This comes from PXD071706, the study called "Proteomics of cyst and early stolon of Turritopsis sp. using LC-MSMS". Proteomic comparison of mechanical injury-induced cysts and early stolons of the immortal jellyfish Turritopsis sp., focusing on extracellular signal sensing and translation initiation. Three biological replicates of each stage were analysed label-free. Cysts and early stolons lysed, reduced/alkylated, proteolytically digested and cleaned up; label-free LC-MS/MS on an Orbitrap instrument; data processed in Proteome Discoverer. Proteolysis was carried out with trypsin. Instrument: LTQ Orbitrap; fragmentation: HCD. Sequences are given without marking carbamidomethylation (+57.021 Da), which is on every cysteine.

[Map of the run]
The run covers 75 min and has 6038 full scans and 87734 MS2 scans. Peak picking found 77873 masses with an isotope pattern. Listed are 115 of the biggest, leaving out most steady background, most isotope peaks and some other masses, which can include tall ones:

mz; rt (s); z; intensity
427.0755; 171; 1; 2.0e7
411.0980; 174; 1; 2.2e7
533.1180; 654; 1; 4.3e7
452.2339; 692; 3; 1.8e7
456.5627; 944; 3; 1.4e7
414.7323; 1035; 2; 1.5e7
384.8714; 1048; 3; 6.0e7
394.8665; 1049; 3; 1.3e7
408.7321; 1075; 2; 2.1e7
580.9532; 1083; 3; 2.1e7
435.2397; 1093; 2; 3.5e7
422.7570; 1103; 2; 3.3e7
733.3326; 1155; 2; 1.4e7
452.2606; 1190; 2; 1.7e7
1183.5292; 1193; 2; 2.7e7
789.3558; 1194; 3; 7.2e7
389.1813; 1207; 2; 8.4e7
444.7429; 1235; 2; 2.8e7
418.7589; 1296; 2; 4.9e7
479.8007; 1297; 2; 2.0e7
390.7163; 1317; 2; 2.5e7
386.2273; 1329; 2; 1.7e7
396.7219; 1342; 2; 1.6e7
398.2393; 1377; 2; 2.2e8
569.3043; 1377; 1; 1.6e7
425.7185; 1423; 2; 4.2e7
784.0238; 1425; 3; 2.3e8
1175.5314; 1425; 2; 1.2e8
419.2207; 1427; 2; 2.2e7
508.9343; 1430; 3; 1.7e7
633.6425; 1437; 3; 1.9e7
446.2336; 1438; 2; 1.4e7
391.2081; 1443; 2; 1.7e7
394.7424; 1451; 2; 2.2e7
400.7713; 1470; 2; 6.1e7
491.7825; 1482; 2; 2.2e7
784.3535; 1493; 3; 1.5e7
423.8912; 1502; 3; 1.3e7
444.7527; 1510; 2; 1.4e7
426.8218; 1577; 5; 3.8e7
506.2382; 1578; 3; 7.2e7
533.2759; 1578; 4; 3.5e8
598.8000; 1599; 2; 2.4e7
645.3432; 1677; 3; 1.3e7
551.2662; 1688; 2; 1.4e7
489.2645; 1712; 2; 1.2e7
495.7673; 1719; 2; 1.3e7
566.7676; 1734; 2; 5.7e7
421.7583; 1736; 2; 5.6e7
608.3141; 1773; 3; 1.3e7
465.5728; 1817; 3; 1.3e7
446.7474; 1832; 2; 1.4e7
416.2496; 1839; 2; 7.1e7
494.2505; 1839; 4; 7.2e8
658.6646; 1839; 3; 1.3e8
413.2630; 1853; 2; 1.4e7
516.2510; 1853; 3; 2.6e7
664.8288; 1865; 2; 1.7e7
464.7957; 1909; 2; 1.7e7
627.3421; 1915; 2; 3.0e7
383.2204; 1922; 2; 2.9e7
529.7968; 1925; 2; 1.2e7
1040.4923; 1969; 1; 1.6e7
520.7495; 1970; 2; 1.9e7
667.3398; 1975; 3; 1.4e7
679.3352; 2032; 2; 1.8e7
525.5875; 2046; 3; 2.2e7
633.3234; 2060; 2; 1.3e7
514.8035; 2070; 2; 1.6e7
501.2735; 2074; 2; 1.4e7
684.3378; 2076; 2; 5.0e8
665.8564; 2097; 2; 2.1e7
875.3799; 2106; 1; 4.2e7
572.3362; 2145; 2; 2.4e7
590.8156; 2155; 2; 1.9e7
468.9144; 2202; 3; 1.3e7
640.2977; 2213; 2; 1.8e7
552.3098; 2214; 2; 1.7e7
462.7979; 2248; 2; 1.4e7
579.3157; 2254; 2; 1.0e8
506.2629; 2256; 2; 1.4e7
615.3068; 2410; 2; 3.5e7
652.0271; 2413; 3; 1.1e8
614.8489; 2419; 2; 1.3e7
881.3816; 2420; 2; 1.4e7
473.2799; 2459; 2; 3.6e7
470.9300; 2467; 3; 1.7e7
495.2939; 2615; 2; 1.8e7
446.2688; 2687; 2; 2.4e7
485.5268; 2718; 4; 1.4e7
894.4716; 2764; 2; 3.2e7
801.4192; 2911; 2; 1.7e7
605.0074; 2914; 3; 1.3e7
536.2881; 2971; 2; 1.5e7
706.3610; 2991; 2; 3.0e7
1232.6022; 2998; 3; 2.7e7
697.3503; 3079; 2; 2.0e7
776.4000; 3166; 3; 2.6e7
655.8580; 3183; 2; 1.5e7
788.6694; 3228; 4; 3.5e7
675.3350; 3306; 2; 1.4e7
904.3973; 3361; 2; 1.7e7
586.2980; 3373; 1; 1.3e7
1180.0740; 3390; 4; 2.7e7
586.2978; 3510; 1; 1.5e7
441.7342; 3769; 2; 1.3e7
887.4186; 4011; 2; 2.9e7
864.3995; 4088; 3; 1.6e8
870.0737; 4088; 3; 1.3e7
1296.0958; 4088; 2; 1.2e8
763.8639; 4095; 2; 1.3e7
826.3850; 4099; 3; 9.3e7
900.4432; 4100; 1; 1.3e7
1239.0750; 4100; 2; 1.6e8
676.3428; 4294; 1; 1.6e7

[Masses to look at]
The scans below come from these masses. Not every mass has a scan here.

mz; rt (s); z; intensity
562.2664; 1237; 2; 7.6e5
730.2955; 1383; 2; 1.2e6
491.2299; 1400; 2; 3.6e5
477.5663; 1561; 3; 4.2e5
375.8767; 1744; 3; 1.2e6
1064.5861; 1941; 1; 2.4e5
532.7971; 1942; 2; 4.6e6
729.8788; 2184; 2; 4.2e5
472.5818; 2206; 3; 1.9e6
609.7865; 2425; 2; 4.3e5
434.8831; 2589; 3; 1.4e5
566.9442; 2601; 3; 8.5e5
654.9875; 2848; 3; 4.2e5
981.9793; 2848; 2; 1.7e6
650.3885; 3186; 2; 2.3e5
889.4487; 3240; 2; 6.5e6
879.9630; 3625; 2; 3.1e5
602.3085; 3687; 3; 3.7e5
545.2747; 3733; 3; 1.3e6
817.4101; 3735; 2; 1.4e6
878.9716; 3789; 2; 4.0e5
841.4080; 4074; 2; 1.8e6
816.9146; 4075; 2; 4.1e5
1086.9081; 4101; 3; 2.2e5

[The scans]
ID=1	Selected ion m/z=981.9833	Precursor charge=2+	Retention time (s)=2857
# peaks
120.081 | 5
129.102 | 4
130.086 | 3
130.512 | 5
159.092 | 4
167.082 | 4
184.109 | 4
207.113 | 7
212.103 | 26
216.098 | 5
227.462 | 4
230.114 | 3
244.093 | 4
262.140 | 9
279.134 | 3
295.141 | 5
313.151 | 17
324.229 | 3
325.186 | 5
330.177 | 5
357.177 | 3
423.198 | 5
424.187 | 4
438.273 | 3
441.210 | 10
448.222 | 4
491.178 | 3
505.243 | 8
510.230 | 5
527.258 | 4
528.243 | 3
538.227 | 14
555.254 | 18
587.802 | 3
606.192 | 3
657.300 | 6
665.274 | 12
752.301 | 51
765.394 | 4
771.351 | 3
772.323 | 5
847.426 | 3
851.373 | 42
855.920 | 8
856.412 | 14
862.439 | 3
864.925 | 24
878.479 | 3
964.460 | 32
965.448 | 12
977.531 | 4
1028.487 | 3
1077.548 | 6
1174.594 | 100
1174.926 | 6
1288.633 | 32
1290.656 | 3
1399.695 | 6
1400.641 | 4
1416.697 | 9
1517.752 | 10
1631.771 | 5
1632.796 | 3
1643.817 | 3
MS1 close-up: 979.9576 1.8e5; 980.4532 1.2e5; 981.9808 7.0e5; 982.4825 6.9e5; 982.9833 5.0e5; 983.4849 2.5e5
Best hit: FSPNTQNPIIVSCGWDK (probable)
Ions assigned:
imm F: 120.08
y1-H2O: 129.10
y1-NH3: 130.09
imm W: 159.09
internal PN-CO: 184.11
a2: 207.11
internal PN: 212.10
internal NT: 216.10
internal TQ: 230.11
y2: 262.14
internal PNT-H2O: 295.14
internal PNT: 313.15
internal PII: 324.23
internal NPI: 325.19
internal NPII: 438.27
internal PNTQ: 441.21
y3: 448.22
y4: 505.24
internal PNTQN: 555.25
y10^2: 587.80
b6-H2O: 657.30
y5: 665.27
y6: 752.30
b7-H2O: 771.35
b7-NH3: 772.32
y7: 851.37
y15-H2O^2: 855.92
y15-NH3^2: 856.41
y15^2: 864.93
y8: 964.46
y9: 1077.55
y10: 1174.59
y11: 1288.63
y12: 1416.70
y13: 1517.75
y14: 1631.77

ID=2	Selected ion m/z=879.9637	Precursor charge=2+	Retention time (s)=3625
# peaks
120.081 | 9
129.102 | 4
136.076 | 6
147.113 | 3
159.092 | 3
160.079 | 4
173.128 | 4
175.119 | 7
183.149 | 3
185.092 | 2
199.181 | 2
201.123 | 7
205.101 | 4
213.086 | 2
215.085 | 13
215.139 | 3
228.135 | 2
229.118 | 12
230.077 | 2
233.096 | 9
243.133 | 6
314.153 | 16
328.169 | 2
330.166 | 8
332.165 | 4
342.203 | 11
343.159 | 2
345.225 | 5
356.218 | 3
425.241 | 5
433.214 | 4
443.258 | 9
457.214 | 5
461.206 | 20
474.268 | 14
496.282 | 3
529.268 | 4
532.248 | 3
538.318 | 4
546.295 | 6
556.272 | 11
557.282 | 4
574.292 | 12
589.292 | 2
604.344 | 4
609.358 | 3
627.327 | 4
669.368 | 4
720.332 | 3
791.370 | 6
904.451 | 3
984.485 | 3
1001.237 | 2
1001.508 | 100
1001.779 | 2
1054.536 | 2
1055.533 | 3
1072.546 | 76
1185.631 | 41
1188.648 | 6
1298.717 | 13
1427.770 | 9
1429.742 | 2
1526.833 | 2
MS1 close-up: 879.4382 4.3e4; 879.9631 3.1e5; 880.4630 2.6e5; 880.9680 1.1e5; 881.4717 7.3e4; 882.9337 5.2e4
Best hit: M[Oxidation]VVDLIAPIAMDEGLR (secure)
Ions assigned:
y1: 175.12
internal DL-CO: 201.12
internal DL: 229.12
b3-H2O: 328.17
internal DLI: 342.20
y3: 345.23
a4: 433.21
b4: 461.21
y4: 474.27
a5: 546.30
b5-H2O: 556.27
b5: 574.29
y5: 589.29
b6-H2O: 669.37
y6: 720.33
y7: 791.37
y8: 904.45
y9-NH3: 984.49
y9: 1001.51
y10-H2O: 1054.54
y10-NH3: 1055.53
y10: 1072.55
y11: 1185.63
y12: 1298.72

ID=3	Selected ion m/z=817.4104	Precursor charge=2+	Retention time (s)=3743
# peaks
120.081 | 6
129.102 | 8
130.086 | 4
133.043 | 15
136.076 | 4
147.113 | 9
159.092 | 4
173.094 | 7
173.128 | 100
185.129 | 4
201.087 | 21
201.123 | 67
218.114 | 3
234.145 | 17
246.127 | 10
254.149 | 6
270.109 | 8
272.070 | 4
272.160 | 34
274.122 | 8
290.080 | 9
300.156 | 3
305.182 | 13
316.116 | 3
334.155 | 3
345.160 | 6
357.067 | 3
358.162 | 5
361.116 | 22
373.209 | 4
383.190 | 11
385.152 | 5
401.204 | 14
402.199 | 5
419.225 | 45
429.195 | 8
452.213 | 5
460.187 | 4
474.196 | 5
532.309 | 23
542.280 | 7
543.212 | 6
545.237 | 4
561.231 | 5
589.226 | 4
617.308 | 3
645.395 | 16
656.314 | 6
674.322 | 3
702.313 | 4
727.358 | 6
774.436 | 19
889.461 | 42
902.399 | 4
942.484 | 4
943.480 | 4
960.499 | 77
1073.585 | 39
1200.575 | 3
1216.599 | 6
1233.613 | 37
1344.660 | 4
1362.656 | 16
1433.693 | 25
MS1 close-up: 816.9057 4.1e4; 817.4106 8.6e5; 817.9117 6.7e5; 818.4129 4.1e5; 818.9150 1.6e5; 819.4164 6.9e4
Best hit: SIAECLADELINASK (secure)
Ions assigned:
y1-H2O: 129.10
y1-NH3: 130.09
imm C(cam): 133.04
y1: 147.11
internal AE-CO: 173.09
a2: 173.13
internal IA: 185.13
internal AE: 201.09
b2: 201.12
y2: 234.15
internal CL-CO: 246.13
b3-H2O: 254.15
internal EC-H2O: 272.07
b3: 272.16
internal CL: 274.12
internal EC: 290.08
internal LAD: 300.16
y3: 305.18
internal ADE: 316.12
internal CLA: 345.16
internal DEL: 358.16
internal AEC: 361.12
a4: 373.21
b4-H2O: 383.19
b4: 401.20
y4-NH3: 402.20
y4: 419.23
internal LADE: 429.20
internal CLAD: 460.19
y5: 532.31
b5: 561.23
y11^2: 617.31
y6: 645.40
b6-H2O: 656.31
b6: 674.32
y7: 774.44
y8: 889.46
y9-H2O: 942.48
y9-NH3: 943.48
y9: 960.50
y10: 1073.59
y11: 1233.61
y12: 1362.66
y13: 1433.69

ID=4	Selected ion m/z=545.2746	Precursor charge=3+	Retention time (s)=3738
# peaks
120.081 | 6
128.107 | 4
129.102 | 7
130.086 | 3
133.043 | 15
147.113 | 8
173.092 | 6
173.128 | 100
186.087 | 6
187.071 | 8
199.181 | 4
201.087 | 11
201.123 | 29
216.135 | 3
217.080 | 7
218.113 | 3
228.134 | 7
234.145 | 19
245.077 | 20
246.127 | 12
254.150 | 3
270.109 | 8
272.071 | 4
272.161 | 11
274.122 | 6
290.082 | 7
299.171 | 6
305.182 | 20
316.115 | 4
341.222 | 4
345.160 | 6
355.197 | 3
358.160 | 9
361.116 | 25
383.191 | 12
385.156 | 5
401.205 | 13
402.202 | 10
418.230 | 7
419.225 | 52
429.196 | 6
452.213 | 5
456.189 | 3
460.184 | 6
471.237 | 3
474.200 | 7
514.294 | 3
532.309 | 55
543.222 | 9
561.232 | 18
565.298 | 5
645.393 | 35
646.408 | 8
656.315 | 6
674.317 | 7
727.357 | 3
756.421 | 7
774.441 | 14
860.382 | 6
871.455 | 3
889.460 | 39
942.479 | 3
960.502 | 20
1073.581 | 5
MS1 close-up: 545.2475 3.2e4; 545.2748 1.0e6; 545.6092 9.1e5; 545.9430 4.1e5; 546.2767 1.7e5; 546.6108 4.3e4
Same neutral mass as scan 3, at another charge and at about the same time. Shared peaks include scan 3's y3, y4, y5, y6, y7, y8, y9 and y10.
Best hit: SIAECLADELINASK (secure)
Ions assigned:
y1-H2O: 129.10
y1-NH3: 130.09
imm C(cam): 133.04
y1: 147.11
internal AE-CO: 173.09
a2: 173.13
internal NA: 186.09
internal AD: 187.07
internal AE: 201.09
b2: 201.12
y2-H2O: 216.14
internal DE-CO: 217.08
internal IN: 228.13
y2: 234.15
internal DE: 245.08
internal CL-CO: 246.13
b3-H2O: 254.15
internal EC-H2O: 272.07
b3: 272.16
internal CL: 274.12
internal EC: 290.08
internal INA: 299.17
y3: 305.18
internal ADE: 316.12
internal CLA: 345.16
internal DEL: 358.16
internal AEC: 361.12
b4-H2O: 383.19
b4: 401.21
y4-NH3: 402.20
y4: 419.23
internal LADE: 429.20
internal CLAD: 460.18
internal IAEC: 474.20
y5-H2O: 514.29
y5: 532.31
b5-H2O: 543.22
b5: 561.23
y6: 645.39
b6: 674.32
y7-H2O: 756.42
y7: 774.44
b8: 860.38
y8-H2O: 871.46
y8: 889.46
y9: 960.50
y10: 1073.58

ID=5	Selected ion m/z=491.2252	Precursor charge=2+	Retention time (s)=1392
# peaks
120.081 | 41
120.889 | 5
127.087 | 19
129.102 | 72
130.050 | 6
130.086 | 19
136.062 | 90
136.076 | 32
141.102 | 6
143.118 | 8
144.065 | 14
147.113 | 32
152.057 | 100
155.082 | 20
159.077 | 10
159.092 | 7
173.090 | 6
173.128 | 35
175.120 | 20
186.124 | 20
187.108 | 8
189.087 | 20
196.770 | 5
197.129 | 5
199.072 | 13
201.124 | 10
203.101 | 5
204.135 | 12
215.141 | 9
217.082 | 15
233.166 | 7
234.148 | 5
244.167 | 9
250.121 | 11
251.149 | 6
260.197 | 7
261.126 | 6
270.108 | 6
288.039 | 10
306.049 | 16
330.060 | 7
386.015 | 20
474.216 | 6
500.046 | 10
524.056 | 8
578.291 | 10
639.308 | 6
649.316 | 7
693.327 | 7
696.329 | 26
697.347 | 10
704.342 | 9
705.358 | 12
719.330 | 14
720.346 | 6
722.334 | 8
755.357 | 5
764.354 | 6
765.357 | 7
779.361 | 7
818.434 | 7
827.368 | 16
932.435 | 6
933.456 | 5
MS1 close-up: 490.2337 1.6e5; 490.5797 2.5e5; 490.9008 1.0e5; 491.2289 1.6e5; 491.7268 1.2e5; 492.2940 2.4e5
Best hit: no confident match

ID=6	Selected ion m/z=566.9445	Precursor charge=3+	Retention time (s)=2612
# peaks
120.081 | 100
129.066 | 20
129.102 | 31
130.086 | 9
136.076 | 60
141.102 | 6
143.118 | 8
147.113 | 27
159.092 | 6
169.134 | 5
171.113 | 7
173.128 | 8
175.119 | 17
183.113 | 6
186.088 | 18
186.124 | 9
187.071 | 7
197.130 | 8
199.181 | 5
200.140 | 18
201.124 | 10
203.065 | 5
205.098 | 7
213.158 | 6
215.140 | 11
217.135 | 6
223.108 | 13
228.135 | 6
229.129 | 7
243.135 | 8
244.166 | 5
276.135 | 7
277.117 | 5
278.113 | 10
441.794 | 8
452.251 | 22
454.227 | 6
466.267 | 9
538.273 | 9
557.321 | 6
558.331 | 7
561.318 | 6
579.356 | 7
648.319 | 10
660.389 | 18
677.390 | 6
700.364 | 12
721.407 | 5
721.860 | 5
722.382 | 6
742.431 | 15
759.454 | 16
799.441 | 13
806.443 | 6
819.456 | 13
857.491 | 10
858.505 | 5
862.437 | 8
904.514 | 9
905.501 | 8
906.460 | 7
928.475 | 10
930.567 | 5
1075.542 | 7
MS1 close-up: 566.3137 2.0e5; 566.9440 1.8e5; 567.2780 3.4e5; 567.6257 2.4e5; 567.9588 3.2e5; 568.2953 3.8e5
Best hit: unassigned

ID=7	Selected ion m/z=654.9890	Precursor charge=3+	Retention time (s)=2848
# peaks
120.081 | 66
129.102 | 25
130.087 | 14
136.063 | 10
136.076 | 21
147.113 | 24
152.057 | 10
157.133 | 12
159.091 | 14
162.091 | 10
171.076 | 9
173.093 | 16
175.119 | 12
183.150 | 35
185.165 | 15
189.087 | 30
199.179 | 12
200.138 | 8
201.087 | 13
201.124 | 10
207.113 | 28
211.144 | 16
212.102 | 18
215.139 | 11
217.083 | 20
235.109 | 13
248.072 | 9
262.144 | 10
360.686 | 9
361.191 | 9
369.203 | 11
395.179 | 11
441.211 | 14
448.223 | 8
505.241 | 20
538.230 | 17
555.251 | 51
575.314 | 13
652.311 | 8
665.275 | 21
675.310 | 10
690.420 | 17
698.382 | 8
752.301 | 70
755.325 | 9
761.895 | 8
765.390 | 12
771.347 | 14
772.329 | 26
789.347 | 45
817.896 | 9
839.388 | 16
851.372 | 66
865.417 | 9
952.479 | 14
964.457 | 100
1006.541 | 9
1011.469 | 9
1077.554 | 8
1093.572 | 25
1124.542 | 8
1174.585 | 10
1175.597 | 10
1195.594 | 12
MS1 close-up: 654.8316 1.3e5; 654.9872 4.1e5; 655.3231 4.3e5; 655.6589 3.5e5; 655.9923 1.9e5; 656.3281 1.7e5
The same neutral mass as scan 1, at another charge and at about the same time. The peaks in common include scan 1's y3, y4, y5, y6, y7, y8, y9 and y10.
Best hit: FSPNTQNPIIVSCGWDK (secure)
Ions assigned:
imm F: 120.08
y1-H2O: 129.10
y1-NH3: 130.09
y1: 147.11
imm W: 159.09
internal PI-CO: 183.15
a2: 207.11
internal PI: 211.14
internal PN: 212.10
b2: 235.11
internal SC: 248.07
y2: 262.14
internal PNTQ: 441.21
y3: 448.22
y4: 505.24
internal PNTQN: 555.25
y5: 665.28
b6: 675.31
y6: 752.30
b7-H2O: 771.35
b7-NH3: 772.33
b7: 789.35
y7: 851.37
y8: 964.46
y9: 1077.55
y10: 1174.59
y10 iso1: 1175.60

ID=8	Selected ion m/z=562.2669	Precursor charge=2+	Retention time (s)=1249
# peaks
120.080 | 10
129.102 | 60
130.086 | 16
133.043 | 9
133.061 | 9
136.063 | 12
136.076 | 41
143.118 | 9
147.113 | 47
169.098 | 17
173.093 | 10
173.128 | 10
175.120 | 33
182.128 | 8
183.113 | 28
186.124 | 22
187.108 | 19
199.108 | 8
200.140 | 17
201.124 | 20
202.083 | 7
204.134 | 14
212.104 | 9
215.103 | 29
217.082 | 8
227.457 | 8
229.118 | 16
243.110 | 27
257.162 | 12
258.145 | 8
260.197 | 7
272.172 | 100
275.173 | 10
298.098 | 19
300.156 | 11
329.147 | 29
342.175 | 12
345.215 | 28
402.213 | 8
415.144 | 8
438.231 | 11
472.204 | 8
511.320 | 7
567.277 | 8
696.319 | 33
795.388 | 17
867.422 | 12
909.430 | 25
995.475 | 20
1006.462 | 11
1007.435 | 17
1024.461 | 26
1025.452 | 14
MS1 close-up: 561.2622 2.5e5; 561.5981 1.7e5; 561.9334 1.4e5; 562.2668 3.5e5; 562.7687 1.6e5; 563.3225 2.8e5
Best hit: VDNVEEYQK (secure)
Ions assigned:
y1-H2O: 129.10
y1-NH3: 130.09
imm Y: 136.08
y1: 147.11
a2: 187.11
b2: 215.10
y2-H2O: 257.16
y2-NH3: 258.15
y2: 275.17
b3: 329.15
y3: 438.23
internal NVEE: 472.20
y4: 567.28
y5: 696.32
y6: 795.39
y7: 909.43
y8-NH3: 1007.44
y8: 1024.46

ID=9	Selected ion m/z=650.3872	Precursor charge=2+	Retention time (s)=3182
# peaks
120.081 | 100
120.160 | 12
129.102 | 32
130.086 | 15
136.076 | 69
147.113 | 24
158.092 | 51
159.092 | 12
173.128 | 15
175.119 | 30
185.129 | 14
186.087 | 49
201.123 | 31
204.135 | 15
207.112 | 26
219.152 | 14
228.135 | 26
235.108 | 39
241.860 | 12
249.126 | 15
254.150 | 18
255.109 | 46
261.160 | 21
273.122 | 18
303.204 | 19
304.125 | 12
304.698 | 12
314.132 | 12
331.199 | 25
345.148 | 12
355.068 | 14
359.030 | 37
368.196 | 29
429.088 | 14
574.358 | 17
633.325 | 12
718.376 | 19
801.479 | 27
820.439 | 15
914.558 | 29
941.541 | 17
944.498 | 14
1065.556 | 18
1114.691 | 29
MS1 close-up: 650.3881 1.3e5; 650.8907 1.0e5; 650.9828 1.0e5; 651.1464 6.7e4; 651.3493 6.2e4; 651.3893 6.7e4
Best hit: NASIINIASIVGK (secure)
Ions assigned:
y1-H2O: 129.10
y1-NH3: 130.09
y1: 147.11
a2: 158.09
b2: 186.09
y2: 204.14
b3-H2O: 255.11
b3: 273.12
y3: 303.20
b4-H2O: 368.20
y6: 574.36
y8: 801.48
y9: 914.56
y11: 1114.69

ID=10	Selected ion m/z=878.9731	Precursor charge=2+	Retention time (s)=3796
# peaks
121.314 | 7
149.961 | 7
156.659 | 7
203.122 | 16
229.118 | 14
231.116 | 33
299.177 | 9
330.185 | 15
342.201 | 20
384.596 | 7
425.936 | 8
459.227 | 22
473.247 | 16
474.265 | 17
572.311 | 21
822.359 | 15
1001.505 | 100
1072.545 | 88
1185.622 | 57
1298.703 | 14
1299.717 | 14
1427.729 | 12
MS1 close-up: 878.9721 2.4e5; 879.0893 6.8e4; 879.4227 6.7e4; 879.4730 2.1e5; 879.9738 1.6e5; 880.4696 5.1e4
Best hit: unknown

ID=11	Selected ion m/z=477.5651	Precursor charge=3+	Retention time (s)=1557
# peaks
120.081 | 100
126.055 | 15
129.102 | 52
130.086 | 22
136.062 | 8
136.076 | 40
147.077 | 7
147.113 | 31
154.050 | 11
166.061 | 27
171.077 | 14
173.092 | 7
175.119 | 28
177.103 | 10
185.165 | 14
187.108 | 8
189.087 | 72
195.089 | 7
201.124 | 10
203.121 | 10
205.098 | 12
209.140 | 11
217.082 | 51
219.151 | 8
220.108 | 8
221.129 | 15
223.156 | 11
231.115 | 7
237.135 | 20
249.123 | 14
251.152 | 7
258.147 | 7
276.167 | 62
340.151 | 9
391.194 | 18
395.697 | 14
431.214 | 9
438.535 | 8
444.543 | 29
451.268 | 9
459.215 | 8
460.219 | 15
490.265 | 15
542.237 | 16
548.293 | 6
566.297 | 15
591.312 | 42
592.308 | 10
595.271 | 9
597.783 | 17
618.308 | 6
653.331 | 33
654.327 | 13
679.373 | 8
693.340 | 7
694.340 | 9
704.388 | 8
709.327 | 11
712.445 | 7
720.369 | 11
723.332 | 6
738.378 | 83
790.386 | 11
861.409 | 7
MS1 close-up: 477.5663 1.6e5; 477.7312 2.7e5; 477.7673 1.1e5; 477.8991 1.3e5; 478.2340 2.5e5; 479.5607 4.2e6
Best hit: VHGFEAHSDYLR (secure)
Ions assigned:
imm F: 120.08
imm Y: 136.08
y1: 175.12
a2: 209.14
b2: 237.14
y6^2: 395.70
y7^2: 431.21
y11^3: 444.54
y3: 451.27
y4: 566.30
y10^2: 597.78
y5: 653.33
y6: 790.39

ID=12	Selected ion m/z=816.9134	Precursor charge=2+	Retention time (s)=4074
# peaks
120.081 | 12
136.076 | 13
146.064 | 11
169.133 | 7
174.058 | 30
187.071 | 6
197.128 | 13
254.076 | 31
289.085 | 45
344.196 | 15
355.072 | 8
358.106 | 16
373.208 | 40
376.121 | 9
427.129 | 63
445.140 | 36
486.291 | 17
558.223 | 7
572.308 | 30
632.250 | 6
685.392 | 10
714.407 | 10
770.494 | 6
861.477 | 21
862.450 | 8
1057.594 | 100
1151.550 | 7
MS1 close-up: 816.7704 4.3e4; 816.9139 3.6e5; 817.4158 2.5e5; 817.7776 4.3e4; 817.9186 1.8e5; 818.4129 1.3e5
Best hit: [Acetyl]-MDSSLPVFIDLPEK (secure)
Ions assigned:
imm F: 120.08
a1: 146.06
internal PV-CO: 169.13
b1: 174.06
internal PV: 197.13
b2: 289.09
internal PVF: 344.20
b3-H2O: 358.11
y3: 373.21
b3: 376.12
b4-H2O: 445.14
y4: 486.29
b5-H2O: 558.22
internal PVFID: 572.31
internal PVFIDL: 685.39
y6: 714.41
y7: 861.48
y9: 1057.59

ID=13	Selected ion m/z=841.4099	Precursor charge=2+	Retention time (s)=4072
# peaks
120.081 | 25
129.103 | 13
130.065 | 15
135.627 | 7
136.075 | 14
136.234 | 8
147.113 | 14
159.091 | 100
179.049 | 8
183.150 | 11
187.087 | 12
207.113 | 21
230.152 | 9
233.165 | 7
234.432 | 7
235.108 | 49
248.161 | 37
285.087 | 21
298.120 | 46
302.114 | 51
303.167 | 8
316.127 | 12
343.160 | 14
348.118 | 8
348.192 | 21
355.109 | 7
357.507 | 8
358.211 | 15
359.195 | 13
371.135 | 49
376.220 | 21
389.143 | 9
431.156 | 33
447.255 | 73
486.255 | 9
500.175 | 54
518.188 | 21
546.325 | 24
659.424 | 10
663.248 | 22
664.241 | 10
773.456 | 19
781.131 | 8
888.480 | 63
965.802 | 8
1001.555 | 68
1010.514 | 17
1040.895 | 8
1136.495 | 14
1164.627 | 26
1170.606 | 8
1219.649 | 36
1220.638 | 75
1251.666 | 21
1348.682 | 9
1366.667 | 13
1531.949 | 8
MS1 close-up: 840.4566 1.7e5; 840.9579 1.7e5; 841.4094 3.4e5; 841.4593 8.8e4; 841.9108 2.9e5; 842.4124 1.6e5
Best hit: not identified

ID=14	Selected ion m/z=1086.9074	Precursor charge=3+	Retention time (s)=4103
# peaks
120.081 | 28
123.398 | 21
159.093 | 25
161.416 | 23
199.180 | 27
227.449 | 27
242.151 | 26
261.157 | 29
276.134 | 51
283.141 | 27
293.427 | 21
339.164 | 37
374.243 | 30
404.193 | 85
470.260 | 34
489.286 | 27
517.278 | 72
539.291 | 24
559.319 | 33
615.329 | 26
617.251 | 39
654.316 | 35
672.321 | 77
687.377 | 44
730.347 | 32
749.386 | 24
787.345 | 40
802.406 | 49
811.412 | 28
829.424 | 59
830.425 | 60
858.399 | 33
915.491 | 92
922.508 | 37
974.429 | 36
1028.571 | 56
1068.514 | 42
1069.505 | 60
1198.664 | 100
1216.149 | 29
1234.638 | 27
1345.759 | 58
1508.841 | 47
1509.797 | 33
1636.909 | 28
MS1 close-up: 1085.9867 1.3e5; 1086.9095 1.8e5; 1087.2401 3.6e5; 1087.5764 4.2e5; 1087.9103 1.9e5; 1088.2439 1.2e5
Best hit: FQQLPSQPGQTSPLLQYFGILLDQGQLNK (secure)
Ions assigned:
imm F: 120.08
internal QL: 242.15
y2: 261.16
b2: 276.13
internal QPG: 283.14
y3: 374.24
b3: 404.19
internal LLDQ: 470.26
a4: 489.29
b4: 517.28
y5: 559.32
y6: 687.38
y7: 802.41
b7-H2O: 811.41
b7: 829.42
b7 iso1: 830.43
y8: 915.49
y9: 1028.57
y11: 1198.66
y12: 1345.76
y13: 1508.84
b14: 1509.80

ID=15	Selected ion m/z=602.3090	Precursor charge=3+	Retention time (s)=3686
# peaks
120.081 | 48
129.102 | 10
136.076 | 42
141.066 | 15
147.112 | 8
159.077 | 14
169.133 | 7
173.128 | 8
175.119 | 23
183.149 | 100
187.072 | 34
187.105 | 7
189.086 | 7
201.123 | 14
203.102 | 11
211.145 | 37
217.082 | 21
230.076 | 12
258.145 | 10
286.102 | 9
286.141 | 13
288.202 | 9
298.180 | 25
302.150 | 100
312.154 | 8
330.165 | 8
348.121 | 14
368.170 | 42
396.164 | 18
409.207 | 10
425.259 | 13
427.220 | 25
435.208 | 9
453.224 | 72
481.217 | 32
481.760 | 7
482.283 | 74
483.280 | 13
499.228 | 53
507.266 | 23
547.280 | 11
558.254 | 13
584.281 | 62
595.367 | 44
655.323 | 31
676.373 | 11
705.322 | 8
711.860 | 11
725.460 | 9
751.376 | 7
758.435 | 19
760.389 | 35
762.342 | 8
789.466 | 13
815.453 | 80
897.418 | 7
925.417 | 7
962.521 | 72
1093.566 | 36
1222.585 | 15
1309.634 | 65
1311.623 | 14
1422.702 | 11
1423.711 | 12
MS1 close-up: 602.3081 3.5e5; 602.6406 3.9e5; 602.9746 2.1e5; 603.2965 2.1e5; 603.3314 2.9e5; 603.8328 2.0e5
Best hit: ADVPLSEMFGYIGHLR (secure)
Ions assigned:
imm F: 120.08
imm Y: 136.08
a2: 159.08
internal LS-CO: 173.13
y1: 175.12
internal PL-CO: 183.15
b2: 187.07
internal SE-CO: 189.09
internal LS: 201.12
internal PL: 211.15
internal SE: 217.08
a3: 258.15
b3: 286.14
y2: 288.20
internal DVP: 312.15
internal LSE: 330.17
internal SEM: 348.12
y3: 425.26
internal PLSE: 427.22
y8^2: 481.76
y4: 482.28
y13^3: 507.27
y9^2: 547.28
y5: 595.37
y11^2: 655.32
internal PLSEMF: 705.32
y12^2: 711.86
y13-H2O^2: 751.38
y6: 758.44
y13^2: 760.39
y7: 815.45
y8: 962.52
y9: 1093.57
y10: 1222.59
y11: 1309.63
y12: 1422.70
y12 iso1: 1423.71

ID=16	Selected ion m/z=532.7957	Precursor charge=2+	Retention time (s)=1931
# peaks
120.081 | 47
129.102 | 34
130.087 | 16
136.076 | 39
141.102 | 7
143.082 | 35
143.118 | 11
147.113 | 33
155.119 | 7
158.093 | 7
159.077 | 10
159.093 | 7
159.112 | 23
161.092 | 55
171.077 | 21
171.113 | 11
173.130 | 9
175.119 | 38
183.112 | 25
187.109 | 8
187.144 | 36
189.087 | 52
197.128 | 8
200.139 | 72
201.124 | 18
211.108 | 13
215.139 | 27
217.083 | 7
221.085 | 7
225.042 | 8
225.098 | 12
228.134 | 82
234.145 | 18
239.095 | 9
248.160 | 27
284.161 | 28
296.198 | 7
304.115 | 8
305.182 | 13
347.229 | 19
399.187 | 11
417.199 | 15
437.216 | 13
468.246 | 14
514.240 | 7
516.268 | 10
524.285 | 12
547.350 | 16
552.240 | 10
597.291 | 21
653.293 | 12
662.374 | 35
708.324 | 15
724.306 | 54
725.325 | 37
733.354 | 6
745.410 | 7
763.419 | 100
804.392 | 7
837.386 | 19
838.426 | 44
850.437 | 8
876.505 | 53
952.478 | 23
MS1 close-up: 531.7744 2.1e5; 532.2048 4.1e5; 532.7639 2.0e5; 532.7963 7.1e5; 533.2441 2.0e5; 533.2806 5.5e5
Best hit: STLTDSLVTK (secure)
Ions assigned:
y1-H2O: 129.10
y1-NH3: 130.09
y1: 147.11
a2: 161.09
b2-H2O: 171.08
b2: 189.09
y2: 248.16
b3-H2O: 284.16
internal TDS: 304.12
y3: 347.23
internal LTDS: 417.20
precursor-NH3^2: 524.29
y5: 547.35
y6: 662.37
y7-H2O: 745.41
y7: 763.42
y8: 876.51

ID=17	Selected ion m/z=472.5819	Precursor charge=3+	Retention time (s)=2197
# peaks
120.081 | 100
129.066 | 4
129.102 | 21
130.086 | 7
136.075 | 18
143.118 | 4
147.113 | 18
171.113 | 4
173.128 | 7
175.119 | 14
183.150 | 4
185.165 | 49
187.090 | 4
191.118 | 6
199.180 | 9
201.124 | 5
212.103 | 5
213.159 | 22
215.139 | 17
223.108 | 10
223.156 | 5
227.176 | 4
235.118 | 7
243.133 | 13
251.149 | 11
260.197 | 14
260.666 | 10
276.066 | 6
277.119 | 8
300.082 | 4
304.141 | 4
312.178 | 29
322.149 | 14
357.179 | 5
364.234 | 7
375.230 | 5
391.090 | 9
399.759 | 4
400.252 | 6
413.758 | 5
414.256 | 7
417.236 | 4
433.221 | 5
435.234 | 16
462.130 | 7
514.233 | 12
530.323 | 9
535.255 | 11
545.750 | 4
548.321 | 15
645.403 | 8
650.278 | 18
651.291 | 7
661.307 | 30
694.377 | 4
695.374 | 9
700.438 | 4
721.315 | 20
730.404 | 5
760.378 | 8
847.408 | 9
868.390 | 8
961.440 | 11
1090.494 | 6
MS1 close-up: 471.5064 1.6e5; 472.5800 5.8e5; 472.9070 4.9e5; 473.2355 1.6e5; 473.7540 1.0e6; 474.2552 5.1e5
Best hit: IVLENSVFSDHR (secure)
Ions assigned:
imm F: 120.08
y1: 175.12
a2: 185.17
b2: 213.16
internal LE-CO: 215.14
internal LE: 243.13
y2: 312.18
y5-H2O^2: 322.15
internal LEN: 357.18
y4: 514.23
y9^2: 545.75
y5: 661.31
y6: 760.38
y7: 847.41
y8: 961.44
y9: 1090.49

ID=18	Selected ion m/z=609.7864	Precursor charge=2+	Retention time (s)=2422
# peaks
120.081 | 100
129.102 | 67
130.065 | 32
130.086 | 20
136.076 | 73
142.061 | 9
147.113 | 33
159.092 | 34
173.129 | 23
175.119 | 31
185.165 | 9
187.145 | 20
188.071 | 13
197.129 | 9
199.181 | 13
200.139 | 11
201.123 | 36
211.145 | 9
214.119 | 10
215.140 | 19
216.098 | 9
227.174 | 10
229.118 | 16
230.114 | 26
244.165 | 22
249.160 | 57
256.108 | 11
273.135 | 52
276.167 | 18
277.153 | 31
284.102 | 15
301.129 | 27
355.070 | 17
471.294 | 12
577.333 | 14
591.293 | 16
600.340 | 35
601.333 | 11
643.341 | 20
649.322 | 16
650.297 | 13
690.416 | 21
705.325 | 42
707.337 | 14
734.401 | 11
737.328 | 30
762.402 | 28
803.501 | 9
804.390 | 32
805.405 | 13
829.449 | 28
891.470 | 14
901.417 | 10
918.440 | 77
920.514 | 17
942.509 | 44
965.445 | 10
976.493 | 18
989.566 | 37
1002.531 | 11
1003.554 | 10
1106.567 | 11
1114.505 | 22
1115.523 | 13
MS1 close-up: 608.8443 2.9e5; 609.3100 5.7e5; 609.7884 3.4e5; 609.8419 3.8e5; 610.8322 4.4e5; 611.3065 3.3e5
Best hit: NWNVNWETR (secure)
Ions assigned:
imm W: 159.09
y1: 175.12
a2: 273.14
y2: 276.17
b2-NH3: 284.10
b2: 301.13
y4: 591.29
y5: 705.33
y6: 804.39
y7-NH3: 901.42
y7: 918.44
Apparently also in the isolation window: TQADILTLTSR, 2+, precursor 609.84. Ions: b2 230.11, y5 577.33, y6 690.42, y7 803.50, y9 989.57

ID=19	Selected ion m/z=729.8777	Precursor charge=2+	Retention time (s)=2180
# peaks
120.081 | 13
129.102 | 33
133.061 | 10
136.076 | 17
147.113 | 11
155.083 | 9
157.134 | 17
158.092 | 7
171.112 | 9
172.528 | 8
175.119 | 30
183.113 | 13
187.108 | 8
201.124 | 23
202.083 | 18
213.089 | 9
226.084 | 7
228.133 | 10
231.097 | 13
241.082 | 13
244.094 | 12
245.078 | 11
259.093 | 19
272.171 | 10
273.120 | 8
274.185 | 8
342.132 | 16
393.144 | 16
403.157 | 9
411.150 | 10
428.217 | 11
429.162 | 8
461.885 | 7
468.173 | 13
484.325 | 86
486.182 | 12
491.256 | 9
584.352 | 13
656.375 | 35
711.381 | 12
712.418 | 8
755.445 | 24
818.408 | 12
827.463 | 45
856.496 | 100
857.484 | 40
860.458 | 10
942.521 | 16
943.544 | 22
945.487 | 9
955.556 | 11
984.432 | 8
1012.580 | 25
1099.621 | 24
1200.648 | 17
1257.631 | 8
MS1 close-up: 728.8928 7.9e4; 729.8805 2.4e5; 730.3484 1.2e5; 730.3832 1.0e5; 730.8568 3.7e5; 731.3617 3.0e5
Best hit: EETSGVTVGDPVLR (secure)
Ions assigned:
y1-NH3: 158.09
y1: 175.12
internal VT-H2O: 183.11
internal VT: 201.12
internal DP: 213.09
a2: 231.10
b2-H2O: 241.08
b2: 259.09
b3-H2O: 342.13
b4-H2O: 429.16
y4: 484.33
b5-H2O: 486.18
y6: 656.38
y7: 755.45
y8: 856.50
y9: 955.56
y10: 1012.58
y11: 1099.62
y12: 1200.65

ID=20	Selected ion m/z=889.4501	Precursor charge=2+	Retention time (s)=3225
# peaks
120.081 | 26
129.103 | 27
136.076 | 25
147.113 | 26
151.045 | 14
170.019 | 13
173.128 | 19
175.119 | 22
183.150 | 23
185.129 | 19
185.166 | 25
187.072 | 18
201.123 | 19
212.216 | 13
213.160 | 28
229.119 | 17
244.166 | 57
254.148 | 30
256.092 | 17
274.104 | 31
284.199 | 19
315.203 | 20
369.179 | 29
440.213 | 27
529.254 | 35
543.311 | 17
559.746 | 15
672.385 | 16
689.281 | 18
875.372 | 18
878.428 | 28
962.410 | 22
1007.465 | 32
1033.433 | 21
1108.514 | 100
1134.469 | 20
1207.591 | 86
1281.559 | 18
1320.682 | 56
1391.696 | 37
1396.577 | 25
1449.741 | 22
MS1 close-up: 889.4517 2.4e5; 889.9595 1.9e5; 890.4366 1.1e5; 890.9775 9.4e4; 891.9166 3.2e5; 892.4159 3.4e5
Best hit: GESIALVTEFTDE[Dehydrated]VASK (outside chance); alternatively GESIALVTEFT[Dehydrated]DEVASK (outside chance); alternatively GESIALVTEFTDEVAS[Dehydrated]K (outside chance); alternatively GESIALVTEFTD[Dehydrated]EVASK (outside chance)
The peaks do not settle the modification site.
Ions assigned for the first candidate:
imm F: 120.08
y1-H2O: 129.10
y1: 147.11
internal SI-CO: 173.13
internal IA: 185.13
internal LV-CO: 185.17
b2: 187.07
internal SI: 201.12
internal LV: 213.16
b3-H2O: 256.09
b3: 274.10
internal ALV: 284.20
b4-H2O: 369.18
b5-H2O: 440.21
y8: 878.43
y9: 1007.47
y10: 1108.51
y11: 1207.59
y12: 1320.68
y13: 1391.70

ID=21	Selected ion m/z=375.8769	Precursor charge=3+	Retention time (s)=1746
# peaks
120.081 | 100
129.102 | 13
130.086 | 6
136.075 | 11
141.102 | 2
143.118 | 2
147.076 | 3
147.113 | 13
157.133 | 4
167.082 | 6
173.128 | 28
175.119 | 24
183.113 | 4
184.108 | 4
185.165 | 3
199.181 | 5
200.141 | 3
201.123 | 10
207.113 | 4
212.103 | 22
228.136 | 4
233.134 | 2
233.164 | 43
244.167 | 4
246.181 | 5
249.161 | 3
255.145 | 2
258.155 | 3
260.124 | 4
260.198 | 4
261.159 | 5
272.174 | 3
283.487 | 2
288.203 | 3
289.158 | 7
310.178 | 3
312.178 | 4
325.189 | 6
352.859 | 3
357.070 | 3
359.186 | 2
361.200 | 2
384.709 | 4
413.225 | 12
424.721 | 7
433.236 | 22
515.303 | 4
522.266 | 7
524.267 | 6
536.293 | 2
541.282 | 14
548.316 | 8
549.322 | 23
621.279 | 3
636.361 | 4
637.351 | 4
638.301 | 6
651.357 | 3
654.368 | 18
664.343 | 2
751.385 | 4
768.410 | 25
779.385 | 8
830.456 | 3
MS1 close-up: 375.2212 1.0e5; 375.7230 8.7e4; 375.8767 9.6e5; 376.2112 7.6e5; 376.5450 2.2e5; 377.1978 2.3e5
Best hit: FLPNLQTHR (secure)
Ions assigned:
imm F: 120.08
y1: 175.12
internal PN-CO: 184.11
internal NL-CO: 200.14
y3^2: 207.11
internal PN: 212.10
internal NL: 228.14
a2: 233.16
b2: 261.16
y7^3: 289.16
y2: 312.18
internal LPN: 325.19
y6^2: 384.71
y3: 413.23
y7-NH3^2: 424.72
y7^2: 433.24
y4: 541.28
y5-H2O: 636.36
y5: 654.37
y6-NH3: 751.39
y6: 768.41

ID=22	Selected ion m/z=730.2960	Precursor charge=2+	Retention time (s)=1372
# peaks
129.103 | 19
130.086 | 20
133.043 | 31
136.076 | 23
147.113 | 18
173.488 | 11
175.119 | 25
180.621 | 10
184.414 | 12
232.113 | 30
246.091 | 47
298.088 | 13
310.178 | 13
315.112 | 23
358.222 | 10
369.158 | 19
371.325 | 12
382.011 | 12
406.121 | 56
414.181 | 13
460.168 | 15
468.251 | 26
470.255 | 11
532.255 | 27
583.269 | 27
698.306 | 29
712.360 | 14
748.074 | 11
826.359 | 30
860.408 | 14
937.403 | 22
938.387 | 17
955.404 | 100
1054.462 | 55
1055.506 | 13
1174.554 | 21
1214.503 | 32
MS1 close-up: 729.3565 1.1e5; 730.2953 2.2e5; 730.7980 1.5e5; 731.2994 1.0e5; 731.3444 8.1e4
Best hit: MNCVEQDDGTYK (secure)
Ions assigned:
y1-H2O: 129.10
y1-NH3: 130.09
imm C(cam): 133.04
imm Y: 136.08
y1: 147.11
b2: 246.09
y2: 310.18
b3: 406.12
y4: 468.25
y5: 583.27
y6: 698.31
y7: 826.36
y8-H2O: 937.40
y8-NH3: 938.39
y8: 955.40
y9: 1054.46
y10: 1214.50

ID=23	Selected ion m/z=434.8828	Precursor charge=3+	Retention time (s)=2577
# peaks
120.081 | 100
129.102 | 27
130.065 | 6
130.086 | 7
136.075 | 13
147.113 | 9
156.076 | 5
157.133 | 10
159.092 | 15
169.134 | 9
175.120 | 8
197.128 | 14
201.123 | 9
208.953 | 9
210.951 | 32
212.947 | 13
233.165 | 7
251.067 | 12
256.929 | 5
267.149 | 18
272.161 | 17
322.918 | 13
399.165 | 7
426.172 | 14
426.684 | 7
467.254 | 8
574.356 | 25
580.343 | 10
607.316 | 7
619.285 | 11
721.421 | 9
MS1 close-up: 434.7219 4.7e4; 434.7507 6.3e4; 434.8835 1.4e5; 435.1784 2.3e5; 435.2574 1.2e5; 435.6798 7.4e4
Best hit: no confident match

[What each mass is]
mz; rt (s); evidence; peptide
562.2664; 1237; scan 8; VDNVEEYQK
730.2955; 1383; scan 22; MNCVEQDDGTYK
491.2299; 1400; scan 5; unlabelled
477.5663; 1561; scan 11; VHGFEAHSDYLR
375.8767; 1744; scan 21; FLPNLQTHR
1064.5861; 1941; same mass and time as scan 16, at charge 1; STLTDSLVTK
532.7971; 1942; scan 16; STLTDSLVTK
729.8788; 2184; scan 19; EETSGVTVGDPVLR
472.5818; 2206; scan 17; IVLENSVFSDHR
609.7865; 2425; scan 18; NWNVNWETR
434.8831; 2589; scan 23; unlabelled
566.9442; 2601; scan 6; unlabelled
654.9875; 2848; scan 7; FSPNTQNPIIVSCGWDK
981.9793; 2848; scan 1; FSPNTQNPIIVSCGWDK
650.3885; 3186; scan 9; NASIINIASIVGK
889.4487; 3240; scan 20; GESIALVTEFTDE[Dehydrated]VASK (site uncertain)
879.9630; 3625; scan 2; M[Oxidation]VVDLIAPIAMDEGLR
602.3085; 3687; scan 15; ADVPLSEMFGYIGHLR
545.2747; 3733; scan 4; SIAECLADELINASK
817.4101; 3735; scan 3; SIAECLADELINASK
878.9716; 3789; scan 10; unlabelled
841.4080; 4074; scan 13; unlabelled
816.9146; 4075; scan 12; [Acetyl]-MDSSLPVFIDLPEK
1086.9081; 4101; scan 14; FQQLPSQPGQTSPLLQYFGILLDQGQLNK